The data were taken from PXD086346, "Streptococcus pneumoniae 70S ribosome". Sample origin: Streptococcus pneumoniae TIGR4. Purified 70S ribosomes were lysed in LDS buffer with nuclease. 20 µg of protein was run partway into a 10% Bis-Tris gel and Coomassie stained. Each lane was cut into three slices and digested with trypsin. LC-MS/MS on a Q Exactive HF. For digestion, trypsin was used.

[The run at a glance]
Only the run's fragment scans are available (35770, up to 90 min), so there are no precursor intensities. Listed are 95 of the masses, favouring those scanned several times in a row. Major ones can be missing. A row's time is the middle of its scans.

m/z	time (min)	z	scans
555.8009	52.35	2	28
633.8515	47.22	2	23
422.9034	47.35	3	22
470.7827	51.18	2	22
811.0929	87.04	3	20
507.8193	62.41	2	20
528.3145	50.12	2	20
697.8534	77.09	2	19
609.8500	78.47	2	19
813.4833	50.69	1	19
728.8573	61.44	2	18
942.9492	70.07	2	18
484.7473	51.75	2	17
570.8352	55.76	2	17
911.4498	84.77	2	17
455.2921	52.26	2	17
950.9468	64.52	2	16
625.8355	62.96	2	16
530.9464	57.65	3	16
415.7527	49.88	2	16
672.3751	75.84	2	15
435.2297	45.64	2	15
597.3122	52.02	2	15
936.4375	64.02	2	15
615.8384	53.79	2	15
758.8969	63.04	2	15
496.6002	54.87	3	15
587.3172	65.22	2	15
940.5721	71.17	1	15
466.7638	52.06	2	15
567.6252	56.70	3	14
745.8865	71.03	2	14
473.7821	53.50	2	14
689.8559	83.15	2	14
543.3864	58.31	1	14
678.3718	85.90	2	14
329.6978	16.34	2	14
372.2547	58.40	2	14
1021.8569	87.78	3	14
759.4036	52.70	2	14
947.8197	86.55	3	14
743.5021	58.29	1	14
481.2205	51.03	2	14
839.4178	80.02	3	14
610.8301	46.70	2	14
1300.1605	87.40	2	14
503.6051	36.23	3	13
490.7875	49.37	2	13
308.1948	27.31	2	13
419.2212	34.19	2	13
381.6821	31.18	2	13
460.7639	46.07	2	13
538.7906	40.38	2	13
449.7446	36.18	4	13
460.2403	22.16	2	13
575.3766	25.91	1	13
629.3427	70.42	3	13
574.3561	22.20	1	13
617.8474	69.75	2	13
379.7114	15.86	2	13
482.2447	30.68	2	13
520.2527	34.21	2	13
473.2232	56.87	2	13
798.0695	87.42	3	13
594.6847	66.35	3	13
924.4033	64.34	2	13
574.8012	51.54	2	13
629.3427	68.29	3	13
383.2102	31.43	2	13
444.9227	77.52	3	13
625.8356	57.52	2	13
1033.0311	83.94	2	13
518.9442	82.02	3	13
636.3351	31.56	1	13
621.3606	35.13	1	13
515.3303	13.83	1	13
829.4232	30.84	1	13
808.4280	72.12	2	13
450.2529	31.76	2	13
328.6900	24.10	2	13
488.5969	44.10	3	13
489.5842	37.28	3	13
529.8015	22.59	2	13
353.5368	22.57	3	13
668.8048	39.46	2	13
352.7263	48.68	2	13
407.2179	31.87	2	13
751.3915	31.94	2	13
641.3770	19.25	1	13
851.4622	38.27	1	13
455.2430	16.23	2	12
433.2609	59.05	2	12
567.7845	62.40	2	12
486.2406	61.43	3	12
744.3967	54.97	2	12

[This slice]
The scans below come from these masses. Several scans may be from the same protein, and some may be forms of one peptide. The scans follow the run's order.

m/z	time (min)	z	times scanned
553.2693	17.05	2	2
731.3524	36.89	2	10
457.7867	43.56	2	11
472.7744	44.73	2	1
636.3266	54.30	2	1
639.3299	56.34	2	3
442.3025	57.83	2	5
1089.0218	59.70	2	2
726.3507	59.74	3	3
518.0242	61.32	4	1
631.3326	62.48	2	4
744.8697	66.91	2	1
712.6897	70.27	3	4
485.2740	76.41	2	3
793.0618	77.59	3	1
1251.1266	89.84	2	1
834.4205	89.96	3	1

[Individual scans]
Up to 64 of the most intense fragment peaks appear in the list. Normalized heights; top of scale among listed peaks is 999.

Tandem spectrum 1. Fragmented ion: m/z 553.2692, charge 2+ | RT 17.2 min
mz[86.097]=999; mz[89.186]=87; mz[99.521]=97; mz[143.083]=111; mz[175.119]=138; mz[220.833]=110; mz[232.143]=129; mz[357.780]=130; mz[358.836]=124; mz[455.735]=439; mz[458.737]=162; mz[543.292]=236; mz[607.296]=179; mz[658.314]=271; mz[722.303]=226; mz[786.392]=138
Fragment assignments: 175.119: y1, 232.143: y2, 607.296: y5, 722.303: y6, 143.083: b2, 543.292: y5-CH4SO, 86.097: imm L/I
Candidates, best first:
#1 AAIQDVM[Oxidation]EGR 99%
Source protein: Capsular polysaccharide biosynthesis protein Cps4A (cps4A, A0A0H2UNF1)

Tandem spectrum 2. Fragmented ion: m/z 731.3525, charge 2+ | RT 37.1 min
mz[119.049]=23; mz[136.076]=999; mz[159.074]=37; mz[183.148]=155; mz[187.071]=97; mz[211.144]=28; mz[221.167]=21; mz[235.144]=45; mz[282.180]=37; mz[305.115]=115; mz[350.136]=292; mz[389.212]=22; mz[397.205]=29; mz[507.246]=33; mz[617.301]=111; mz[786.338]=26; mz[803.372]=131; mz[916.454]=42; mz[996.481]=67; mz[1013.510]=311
Fragment assignments: 389.212: y3, 617.301: y6, 803.372: y8, 916.454: y9, 1013.510: y10, 507.246: y10^2+, 187.071: b2, 350.136: b3, 786.338: y8-NH3, 996.481: y10-NH3, 159.074: a2, 183.148: int. PI-CO, 211.144: int. PI, 282.180: int. PIA, 136.076: imm Y
Candidates, best first:
#1 DAYVPIADGGNNQK 99%
Source protein: Capsular polysaccharide biosynthesis protein Cps4A (cps4A, A0A0H2UNF1)

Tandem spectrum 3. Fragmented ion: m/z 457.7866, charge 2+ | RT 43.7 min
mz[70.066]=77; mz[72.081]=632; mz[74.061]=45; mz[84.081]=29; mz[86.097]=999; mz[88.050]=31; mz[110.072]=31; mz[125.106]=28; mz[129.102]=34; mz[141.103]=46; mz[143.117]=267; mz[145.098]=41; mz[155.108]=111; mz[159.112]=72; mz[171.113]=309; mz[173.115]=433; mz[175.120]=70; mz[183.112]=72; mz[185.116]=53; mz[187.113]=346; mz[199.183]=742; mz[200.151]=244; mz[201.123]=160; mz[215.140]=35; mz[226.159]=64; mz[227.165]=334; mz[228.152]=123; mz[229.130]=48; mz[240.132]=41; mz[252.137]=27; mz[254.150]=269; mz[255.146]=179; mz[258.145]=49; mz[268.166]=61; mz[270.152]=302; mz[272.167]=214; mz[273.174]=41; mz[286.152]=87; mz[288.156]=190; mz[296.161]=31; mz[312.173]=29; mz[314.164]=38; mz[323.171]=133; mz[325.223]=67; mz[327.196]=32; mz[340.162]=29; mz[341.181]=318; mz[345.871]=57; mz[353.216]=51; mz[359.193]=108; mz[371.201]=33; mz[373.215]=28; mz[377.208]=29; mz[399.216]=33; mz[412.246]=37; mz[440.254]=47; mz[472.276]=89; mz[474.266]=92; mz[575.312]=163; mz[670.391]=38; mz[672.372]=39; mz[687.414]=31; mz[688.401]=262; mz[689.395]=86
Fragment assignments: 175.120: y1, 272.167: y2, 373.215: y3, 474.266: y4, 575.312: y5, 288.156: y5^2+, 688.401: y6, 255.146: y2-NH3, 670.391: y6-H2O, 199.183: a2, 70.066: imm P, 74.061: imm T, 86.097: imm L/I
Candidates, best first:
#1 ILLTTTPR 99%
Source protein: Capsular polysaccharide biosynthesis protein Cps4A (cps4A, A0A0H2UNF1)

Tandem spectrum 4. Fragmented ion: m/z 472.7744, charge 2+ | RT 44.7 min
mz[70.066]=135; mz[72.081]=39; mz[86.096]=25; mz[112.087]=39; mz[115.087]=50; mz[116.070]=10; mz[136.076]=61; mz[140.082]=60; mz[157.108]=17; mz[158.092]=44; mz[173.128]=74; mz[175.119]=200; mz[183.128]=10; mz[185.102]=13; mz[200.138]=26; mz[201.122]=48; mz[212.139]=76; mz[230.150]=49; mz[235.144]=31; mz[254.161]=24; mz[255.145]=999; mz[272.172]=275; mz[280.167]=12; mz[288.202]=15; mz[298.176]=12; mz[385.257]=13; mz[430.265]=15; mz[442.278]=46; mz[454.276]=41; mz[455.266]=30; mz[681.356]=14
Fragment assignments: 175.119: y1, 254.161: b2, 157.108: y1-H2O, 158.092: y1-NH3, 70.066: imm P, 72.081: imm V, 112.087: imm R-NH3
Candidates, best first:
#1 RPVFVNGR 35%
Source protein: Phage protein (ERS019486_00086, A0AA86XZT3), if the peptide is right

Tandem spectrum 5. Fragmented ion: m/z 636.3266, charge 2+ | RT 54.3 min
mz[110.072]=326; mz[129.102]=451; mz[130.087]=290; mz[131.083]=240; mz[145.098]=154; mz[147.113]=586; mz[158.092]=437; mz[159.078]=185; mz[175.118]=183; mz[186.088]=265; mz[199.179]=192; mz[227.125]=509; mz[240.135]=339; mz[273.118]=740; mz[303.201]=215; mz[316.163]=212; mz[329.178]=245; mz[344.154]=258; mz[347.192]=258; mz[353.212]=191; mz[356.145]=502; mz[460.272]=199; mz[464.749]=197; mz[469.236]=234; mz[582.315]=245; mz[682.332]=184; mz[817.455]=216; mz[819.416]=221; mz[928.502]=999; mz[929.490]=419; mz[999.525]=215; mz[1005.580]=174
Fragment assignments: 147.113: y1, 347.192: y3, 460.272: y4, 928.502: y8, 464.749: y8^2+, 999.525: y9, 159.078: b2, 273.118: b3, 344.154: b4, 129.102: y1-H2O, 130.087: y1-NH3, 329.178: y3-H2O, 131.083: a2, 316.163: a4, 158.092: int. NA-CO, 186.088: int. NA, 356.145: int. PEE
Candidates, best first:
#1 ASNAPEELLEAK 99%
Source protein: Ribosomal RNA small subunit methyltransferase G (rsmG, Q97QD4)

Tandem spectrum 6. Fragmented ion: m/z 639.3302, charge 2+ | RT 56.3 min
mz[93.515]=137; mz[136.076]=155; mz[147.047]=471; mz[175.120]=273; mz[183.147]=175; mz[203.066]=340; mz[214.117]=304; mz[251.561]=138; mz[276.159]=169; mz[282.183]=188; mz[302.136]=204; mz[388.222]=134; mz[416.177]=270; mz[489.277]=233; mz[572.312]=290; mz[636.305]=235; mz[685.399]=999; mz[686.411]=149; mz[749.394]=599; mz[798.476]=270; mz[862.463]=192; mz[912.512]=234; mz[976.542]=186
Fragment assignments: 175.120: y1, 489.277: y4, 636.305: y5, 749.394: y6, 976.542: y8, 203.066: b2, 302.136: b3, 416.177: b4, 572.312: y5-CH4SO, 685.399: y6-CH4SO
Candidates, best first:
#1 SDVNILM[Oxidation]TVNR 90%
#2 SDVNIIM[Oxidation]TVNR 10%
Leucine and isoleucine cannot be told apart here.
Source protein: Capsular polysaccharide biosynthesis protein Cps4A (cps4A, A0A0H2UNF1)

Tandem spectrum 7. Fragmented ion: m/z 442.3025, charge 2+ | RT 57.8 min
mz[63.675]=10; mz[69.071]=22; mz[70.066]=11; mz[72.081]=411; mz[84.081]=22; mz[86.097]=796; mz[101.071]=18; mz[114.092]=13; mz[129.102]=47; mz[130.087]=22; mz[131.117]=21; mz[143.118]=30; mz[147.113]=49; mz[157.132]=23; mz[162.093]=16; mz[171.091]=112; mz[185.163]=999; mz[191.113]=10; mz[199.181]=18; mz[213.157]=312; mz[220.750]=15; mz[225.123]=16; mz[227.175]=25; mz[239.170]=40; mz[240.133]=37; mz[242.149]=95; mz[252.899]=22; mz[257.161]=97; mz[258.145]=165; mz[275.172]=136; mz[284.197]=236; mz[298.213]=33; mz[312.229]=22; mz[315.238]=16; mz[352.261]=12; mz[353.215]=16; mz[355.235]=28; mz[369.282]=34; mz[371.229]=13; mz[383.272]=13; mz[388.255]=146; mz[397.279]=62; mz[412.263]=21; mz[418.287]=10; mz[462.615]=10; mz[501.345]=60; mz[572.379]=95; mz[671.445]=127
Fragment assignments: 147.113: y1, 275.172: y2, 388.255: y3, 501.345: y4, 572.379: y5, 671.445: y6, 213.157: b2, 312.229: b3, 383.272: b4, 129.102: y1-H2O, 130.087: y1-NH3, 257.161: y2-H2O, 258.145: y2-NH3, 371.229: y3-NH3, 185.163: a2, 199.181: int. IL-CO, 227.175: int. IL, 242.149: int. LQ, 284.197: int. IVA, 298.213: int. AIL, 355.235: int. ILQ, 397.279: int. IVAI, 72.081: imm V, 84.081: imm K-NH3, 86.097: imm L/I, 101.071: imm Q
Candidates, best first:
#1 VIVAILQK 50%
#2 VIVAIIQK 50%
Leucine and isoleucine cannot be told apart here.
Source protein: Capsular polysaccharide biosynthesis protein Cps4A (cps4A, A0A0H2UNF1)

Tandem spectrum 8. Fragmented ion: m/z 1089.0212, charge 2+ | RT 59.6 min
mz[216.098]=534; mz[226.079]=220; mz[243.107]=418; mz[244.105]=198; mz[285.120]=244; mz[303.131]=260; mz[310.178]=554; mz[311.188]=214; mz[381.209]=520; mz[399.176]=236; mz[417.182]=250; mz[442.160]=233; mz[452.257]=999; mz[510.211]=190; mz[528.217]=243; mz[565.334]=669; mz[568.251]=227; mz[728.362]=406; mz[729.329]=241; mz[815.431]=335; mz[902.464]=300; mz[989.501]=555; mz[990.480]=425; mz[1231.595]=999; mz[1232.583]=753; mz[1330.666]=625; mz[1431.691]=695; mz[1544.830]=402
Fragment assignments: 310.178: y2, 381.209: y3, 452.257: y4, 565.334: y5, 815.431: y7, 902.464: y8, 989.501: y9, 1231.595: y11, 1330.666: y12, 1431.691: y13, 303.131: b3, 285.120: b3-H2O, 216.098: int. SQ
Candidates, best first:
#1 SSQNTDLTVNQSSSYLAAYK 99%
Source protein: Capsular polysaccharide biosynthesis protein Cps4A (cps4A, A0A0H2UNF1)

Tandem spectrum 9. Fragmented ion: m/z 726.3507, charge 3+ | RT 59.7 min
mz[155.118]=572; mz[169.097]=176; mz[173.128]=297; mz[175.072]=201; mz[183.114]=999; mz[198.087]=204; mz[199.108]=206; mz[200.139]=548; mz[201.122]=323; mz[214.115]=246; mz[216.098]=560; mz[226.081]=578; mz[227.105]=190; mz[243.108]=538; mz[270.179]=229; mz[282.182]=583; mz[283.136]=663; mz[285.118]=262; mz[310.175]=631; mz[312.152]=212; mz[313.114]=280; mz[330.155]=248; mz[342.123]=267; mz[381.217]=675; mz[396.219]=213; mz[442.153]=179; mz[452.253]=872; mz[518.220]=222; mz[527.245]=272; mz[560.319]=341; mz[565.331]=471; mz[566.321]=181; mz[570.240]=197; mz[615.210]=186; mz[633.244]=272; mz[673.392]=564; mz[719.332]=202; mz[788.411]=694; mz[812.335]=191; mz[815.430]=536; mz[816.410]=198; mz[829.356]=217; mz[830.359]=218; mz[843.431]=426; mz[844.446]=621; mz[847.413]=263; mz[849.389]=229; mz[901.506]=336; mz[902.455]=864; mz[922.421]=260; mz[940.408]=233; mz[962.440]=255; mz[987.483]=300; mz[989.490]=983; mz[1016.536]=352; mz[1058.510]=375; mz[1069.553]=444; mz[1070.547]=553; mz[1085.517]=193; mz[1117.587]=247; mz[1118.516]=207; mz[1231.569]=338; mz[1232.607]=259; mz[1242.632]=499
Same neutral mass as scan 8, at another charge and at about the same time. Shared peaks include scan 8's y2, y3, y4, y5, y7, y8 and y9.
Fragment assignments: 310.175: y2, 381.217: y3, 452.253: y4, 565.331: y5, 815.430: y7, 902.455: y8, 989.490: y9, 175.072: b2, 518.220: b5, 633.244: b6, 285.118: b3-H2O, 829.356: b8-H2O, 830.359: b8-NH3
Candidates, best first:
#1 SSQNTDLTVNQSSSYLAAYK 99%
Source protein: Capsular polysaccharide biosynthesis protein Cps4A (cps4A, A0A0H2UNF1)

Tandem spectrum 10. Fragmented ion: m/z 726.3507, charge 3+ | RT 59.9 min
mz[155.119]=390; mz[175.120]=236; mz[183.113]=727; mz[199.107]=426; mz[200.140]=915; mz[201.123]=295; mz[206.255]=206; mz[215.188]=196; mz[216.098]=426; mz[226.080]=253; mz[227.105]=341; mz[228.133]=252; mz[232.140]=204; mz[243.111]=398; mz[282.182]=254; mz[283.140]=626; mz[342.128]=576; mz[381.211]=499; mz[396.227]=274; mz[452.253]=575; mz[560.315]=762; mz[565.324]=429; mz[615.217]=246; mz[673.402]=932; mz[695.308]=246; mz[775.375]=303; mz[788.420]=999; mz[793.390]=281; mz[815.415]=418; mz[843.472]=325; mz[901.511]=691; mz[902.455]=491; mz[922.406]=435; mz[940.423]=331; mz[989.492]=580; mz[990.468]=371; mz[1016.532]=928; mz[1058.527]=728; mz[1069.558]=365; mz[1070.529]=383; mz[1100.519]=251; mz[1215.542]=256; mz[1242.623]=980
The same precursor as scan 9 and at about the same time. Shared peaks include scan 9's y3, y4, y5, y7, y8 and y9.
Fragment assignments: 381.211: y3, 452.253: y4, 565.324: y5, 815.415: y7, 902.455: y8, 989.492: y9, 1100.519: y10-NH3
Candidates, best first:
#1 SSQNTDLTVNQSSSYLAAYK 90%
Source protein: Capsular polysaccharide biosynthesis protein Cps4A (cps4A, A0A0H2UNF1)

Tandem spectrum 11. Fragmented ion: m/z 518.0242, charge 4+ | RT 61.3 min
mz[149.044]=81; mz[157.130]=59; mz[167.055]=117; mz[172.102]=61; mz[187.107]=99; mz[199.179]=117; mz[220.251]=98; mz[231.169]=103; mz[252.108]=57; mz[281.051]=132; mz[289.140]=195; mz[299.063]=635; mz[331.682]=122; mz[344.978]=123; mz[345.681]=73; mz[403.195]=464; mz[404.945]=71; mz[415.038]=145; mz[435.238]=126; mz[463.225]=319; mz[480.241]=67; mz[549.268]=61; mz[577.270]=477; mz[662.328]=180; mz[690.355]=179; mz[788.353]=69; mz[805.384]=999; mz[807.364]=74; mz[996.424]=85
Fragment assignments: 289.140: y5^2+, 690.355: y6, 345.681: y6^2+
Candidates, best first:
#1 VIYTNGIEWRFLSLDDK 60%
Source protein: Uncharacterized protein (ERS020485_01951, A0A0B7LS92), if the peptide is right

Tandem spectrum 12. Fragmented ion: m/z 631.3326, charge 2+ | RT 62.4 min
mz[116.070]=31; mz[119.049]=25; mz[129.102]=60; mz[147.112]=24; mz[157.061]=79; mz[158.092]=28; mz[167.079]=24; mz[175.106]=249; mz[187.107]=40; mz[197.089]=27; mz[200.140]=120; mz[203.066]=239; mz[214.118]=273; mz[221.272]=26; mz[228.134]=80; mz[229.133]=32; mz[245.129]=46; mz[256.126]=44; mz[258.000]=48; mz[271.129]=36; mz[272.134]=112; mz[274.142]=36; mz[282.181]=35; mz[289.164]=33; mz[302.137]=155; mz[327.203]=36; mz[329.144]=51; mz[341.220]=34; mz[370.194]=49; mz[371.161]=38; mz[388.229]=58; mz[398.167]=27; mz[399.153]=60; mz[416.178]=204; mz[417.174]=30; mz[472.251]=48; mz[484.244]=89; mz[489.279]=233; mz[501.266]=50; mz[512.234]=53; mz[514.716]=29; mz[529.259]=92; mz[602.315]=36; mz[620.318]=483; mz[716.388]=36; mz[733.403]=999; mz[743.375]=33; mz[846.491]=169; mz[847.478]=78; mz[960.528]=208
Compared with scan 6, this peptide measures about 16.00 Da lighter. The peaks in common include that scan's b2, b3, b4 and y4. Shifted by that mass: that scan's y5 to 620.318, y6 to 733.403, y8 to 960.528.
Fragment assignments: 289.164: y2, 388.229: y3, 489.279: y4, 620.318: y5, 733.403: y6, 846.491: y7, 960.528: y8, 203.066: b2, 302.137: b3, 416.178: b4, 529.259: b5, 158.092: y1-NH3, 272.134: y2-NH3, 472.251: y4-NH3, 602.315: y5-H2O, 716.388: y6-NH3, 398.167: b4-H2O, 399.153: b4-NH3, 512.234: b5-NH3, 274.142: a3, 501.266: a5, 200.140: int. NI-CO, 214.118: int. VN, 228.134: int. NI, 327.203: int. VNI, 329.144: int. DVN, 341.220: int. NIL
Candidates, best first:
#1 SDVNILMTVNR 90%
#2 SDVNIIMTVNR 10%
Leucine and isoleucine cannot be told apart here.
Source protein: Capsular polysaccharide biosynthesis protein Cps4A (cps4A, A0A0H2UNF1)

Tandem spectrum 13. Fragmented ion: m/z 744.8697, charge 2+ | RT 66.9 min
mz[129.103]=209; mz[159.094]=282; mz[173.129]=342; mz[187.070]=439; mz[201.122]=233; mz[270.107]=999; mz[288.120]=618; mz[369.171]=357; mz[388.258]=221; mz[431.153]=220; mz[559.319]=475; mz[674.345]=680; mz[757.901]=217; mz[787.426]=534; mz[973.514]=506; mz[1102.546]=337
Fragment assignments: 388.258: y4, 559.319: y6, 674.345: y7, 787.426: y8, 973.514: y9, 1102.546: y10, 187.070: b2, 288.120: b3, 129.103: y1-H2O, 201.122: y2-NH3, 270.107: b3-H2O, 369.171: b4-H2O, 159.094: imm W
Candidates, best first:
#1 DATVEWIDGNLGAK 99%
Source protein: FeS assembly protein SufB (SP_0871, A0A0H2UPP2)

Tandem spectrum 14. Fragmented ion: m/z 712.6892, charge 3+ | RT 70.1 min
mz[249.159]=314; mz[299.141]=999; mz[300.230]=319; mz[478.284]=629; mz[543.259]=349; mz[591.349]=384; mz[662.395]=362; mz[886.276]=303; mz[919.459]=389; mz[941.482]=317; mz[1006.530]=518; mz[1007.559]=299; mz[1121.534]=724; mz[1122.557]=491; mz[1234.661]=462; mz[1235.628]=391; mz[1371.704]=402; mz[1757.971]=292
Fragment assignments: 478.284: y4, 662.395: y6, 1006.530: y9, 1234.661: y11, 1371.704: y12, 299.141: a2
Candidates, best first:
#1 YYPAGNVHLDSEQALGFVR 90%
Source protein: Capsular polysaccharide biosynthesis protein Cps4A (cps4A, A0A0H2UNF1)

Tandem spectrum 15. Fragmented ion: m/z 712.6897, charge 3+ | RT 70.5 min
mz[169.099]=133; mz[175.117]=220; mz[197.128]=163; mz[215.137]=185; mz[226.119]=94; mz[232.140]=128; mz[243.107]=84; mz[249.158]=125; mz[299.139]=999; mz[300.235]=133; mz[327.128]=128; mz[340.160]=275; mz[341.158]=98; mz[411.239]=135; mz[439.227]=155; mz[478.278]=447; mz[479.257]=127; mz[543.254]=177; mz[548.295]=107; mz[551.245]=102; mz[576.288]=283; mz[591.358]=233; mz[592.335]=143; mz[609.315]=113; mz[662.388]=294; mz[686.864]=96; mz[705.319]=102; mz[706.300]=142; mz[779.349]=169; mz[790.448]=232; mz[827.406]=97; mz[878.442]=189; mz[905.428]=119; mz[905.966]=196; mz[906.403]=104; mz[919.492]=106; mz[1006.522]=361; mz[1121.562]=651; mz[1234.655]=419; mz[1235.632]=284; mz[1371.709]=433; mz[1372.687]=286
The same precursor as scan 14 and at about the same time. Shared peaks include scan 14's y4, y6, y9, y11 and y12.
Fragment assignments: 175.117: y1, 478.278: y4, 591.358: y5, 662.388: y6, 790.448: y7, 919.492: y8, 1006.522: y9, 1121.562: y10, 1234.655: y11, 1371.709: y12, 327.128: b2, 609.315: y11-NH3^2+, 299.139: a2, 226.119: int. PAG, 243.107: int. AGN, 340.160: int. PAGN, 439.227: int. PAGNV, 576.288: int. PAGNVH
Candidates, best first:
#1 YYPAGNVHLDSEQALGFVR 99%
Source protein: Capsular polysaccharide biosynthesis protein Cps4A (cps4A, A0A0H2UNF1)

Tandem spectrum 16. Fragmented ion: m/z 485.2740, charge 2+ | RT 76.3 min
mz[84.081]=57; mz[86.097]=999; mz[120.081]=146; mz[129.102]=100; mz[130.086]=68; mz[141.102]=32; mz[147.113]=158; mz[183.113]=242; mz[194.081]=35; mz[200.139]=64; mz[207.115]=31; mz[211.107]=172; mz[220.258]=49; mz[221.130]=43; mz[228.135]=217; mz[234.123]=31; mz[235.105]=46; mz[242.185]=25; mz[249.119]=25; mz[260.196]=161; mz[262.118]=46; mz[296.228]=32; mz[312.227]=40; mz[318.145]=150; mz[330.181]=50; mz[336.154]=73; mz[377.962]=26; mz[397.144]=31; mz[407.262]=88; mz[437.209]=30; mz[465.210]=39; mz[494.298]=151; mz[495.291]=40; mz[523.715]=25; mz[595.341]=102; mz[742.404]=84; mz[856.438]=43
Fragment assignments: 147.113: y1, 260.196: y2, 407.262: y3, 494.298: y4, 595.341: y5, 742.404: y6, 228.135: b2, 129.102: y1-H2O, 130.086: y1-NH3, 242.185: y2-H2O, 211.107: b2-NH3, 200.139: a2, 234.123: int. NF-CO, 235.105: int. SF, 262.118: int. NF, 318.145: int. FTS-H2O, 336.154: int. FTS, 84.081: imm K-NH3, 86.097: imm L/I, 120.081: imm F
Candidates, best first:
#1 LNFTSFLK 99%
Source protein: Capsular polysaccharide biosynthesis protein Cps4A (cps4A, A0A0H2UNF1)

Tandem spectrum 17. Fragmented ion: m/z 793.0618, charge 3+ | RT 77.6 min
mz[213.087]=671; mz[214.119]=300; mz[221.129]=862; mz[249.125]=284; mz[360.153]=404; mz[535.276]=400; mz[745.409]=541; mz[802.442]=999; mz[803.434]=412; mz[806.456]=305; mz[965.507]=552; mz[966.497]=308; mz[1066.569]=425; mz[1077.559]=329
Fragment assignments: 535.276: y5, 745.409: y7, 802.442: y8, 965.507: y9, 1066.569: y10
Candidates, best first:
#1 SQSFNIYVSGIDTYGPISSVSR 60%
Source protein: Capsular polysaccharide biosynthesis protein Cps4A (cps4A, A0A0H2UNF1), if the peptide is right

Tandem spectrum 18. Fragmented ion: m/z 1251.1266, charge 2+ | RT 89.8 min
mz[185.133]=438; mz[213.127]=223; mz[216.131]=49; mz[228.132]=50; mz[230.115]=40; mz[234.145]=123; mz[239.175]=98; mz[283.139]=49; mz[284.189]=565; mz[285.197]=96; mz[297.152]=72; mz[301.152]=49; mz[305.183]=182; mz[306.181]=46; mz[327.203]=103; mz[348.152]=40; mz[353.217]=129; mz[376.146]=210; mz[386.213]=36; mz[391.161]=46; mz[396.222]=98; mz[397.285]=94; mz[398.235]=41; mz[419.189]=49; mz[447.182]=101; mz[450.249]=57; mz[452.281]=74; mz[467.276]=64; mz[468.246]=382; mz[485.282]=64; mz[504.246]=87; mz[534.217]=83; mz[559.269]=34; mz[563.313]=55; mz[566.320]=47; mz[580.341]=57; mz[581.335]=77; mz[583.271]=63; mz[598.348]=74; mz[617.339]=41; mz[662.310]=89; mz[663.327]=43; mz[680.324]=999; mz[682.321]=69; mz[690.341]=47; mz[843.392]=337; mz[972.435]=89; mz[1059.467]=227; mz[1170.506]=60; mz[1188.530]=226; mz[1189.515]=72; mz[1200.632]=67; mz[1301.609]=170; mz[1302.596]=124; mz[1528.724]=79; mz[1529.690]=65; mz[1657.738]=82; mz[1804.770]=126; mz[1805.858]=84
Fragment assignments: 234.145: y2, 305.183: y3, 468.246: y4, 583.271: y5, 680.324: y6, 843.392: y7, 972.435: y8, 1059.467: y9, 1301.609: y11, 1528.724: y13, 1657.738: y14, 397.285: b4, 598.348: b6, 216.131: y2-H2O, 662.310: y6-H2O, 1170.506: y10-H2O, 580.341: b6-H2O, 581.335: b6-NH3, 283.139: int. NSV-H2O, 301.152: int. NSV, 327.203: int. VLN, 391.161: int. FEN, 504.246: int. FENI, 534.217: int. PDYAS
Candidates, best first:
#1 AIVLNSVFENIIESEYPDYASK 50%
#2 ALVLNSVFENIIESEYPDYASK 50%
Leucine and isoleucine cannot be told apart here.
Source protein: Capsular polysaccharide biosynthesis protein Cps4A (cps4A, A0A0H2UNF1)

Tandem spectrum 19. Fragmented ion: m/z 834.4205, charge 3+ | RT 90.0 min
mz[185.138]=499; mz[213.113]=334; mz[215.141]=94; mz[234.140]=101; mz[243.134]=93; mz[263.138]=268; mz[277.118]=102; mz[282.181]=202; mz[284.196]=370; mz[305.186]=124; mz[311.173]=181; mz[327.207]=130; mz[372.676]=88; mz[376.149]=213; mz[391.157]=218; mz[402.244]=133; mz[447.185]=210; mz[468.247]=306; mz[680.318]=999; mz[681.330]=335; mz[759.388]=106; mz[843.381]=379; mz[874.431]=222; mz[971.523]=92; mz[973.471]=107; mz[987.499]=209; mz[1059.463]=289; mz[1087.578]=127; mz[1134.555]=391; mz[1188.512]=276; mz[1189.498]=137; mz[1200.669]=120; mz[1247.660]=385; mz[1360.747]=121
Fragment assignments: 305.186: y3, 468.247: y4, 680.318: y6, 843.381: y7, 1059.463: y9, 1188.512: y10, 284.196: b3, 1087.578: b10, 1200.669: b11, 376.149: int. YPD, 447.185: int. PDYA
Candidates, best first:
#1 AIVLNSVFENIIESEYPDYASK 45%
#2 ALVLNSVFENIIESEYPDYASK 45%
Leucine and isoleucine cannot be told apart here.
Source protein: Capsular polysaccharide biosynthesis protein Cps4A (cps4A, A0A0H2UNF1)

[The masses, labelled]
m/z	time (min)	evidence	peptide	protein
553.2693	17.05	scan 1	AAIQDVM[Oxidation]EGR	cps4A
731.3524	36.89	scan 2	DAYVPIADGGNNQK	cps4A
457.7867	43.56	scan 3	ILLTTTPR	cps4A
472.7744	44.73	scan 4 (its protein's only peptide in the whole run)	RPVFVNGR (only a guess)	Phage protein (A0AA86XZT3), if the peptide is right (rests on one peptide)
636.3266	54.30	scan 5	ASNAPEELLEAK	rsmG
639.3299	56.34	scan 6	SDVNILM[Oxidation]TVNR	cps4A
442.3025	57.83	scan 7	VIVAILQK (I or L uncertain)	cps4A
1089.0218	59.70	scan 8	SSQNTDLTVNQSSSYLAAYK	cps4A
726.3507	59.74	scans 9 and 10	SSQNTDLTVNQSSSYLAAYK	cps4A
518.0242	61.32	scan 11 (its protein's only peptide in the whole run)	VIYTNGIEWRFLSLDDK (uncertain)	Uncharacterized protein (A0A0B7LS92), if the peptide is right (rests on one peptide)
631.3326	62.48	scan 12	SDVNILMTVNR	cps4A
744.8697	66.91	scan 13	DATVEWIDGNLGAK	FeS assembly protein SufB (A0A0H2UPP2)
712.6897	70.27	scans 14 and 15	YYPAGNVHLDSEQALGFVR	cps4A
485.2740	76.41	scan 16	LNFTSFLK	cps4A
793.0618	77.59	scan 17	SQSFNIYVSGIDTYGPISSVSR (uncertain)	cps4A, if the peptide is right
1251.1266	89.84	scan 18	AIVLNSVFENIIESEYPDYASK (I or L uncertain)	cps4A
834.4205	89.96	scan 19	AIVLNSVFENIIESEYPDYASK (I or L uncertain)	cps4A

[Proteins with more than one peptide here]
- Scans 1, 2, 3, 6, 7, 8, 9, 10, 12, 14, 15, 16, 18 and 19: 9 peptides of Capsular polysaccharide biosynthesis protein Cps4A (cps4A, A0A0H2UNF1). These scans cover residues 153-172, 181-202, 245-255, 260-281, 313-320, 344-362, 381-388 and 472-481 of its 481 residues. Scan 17 may belong here too.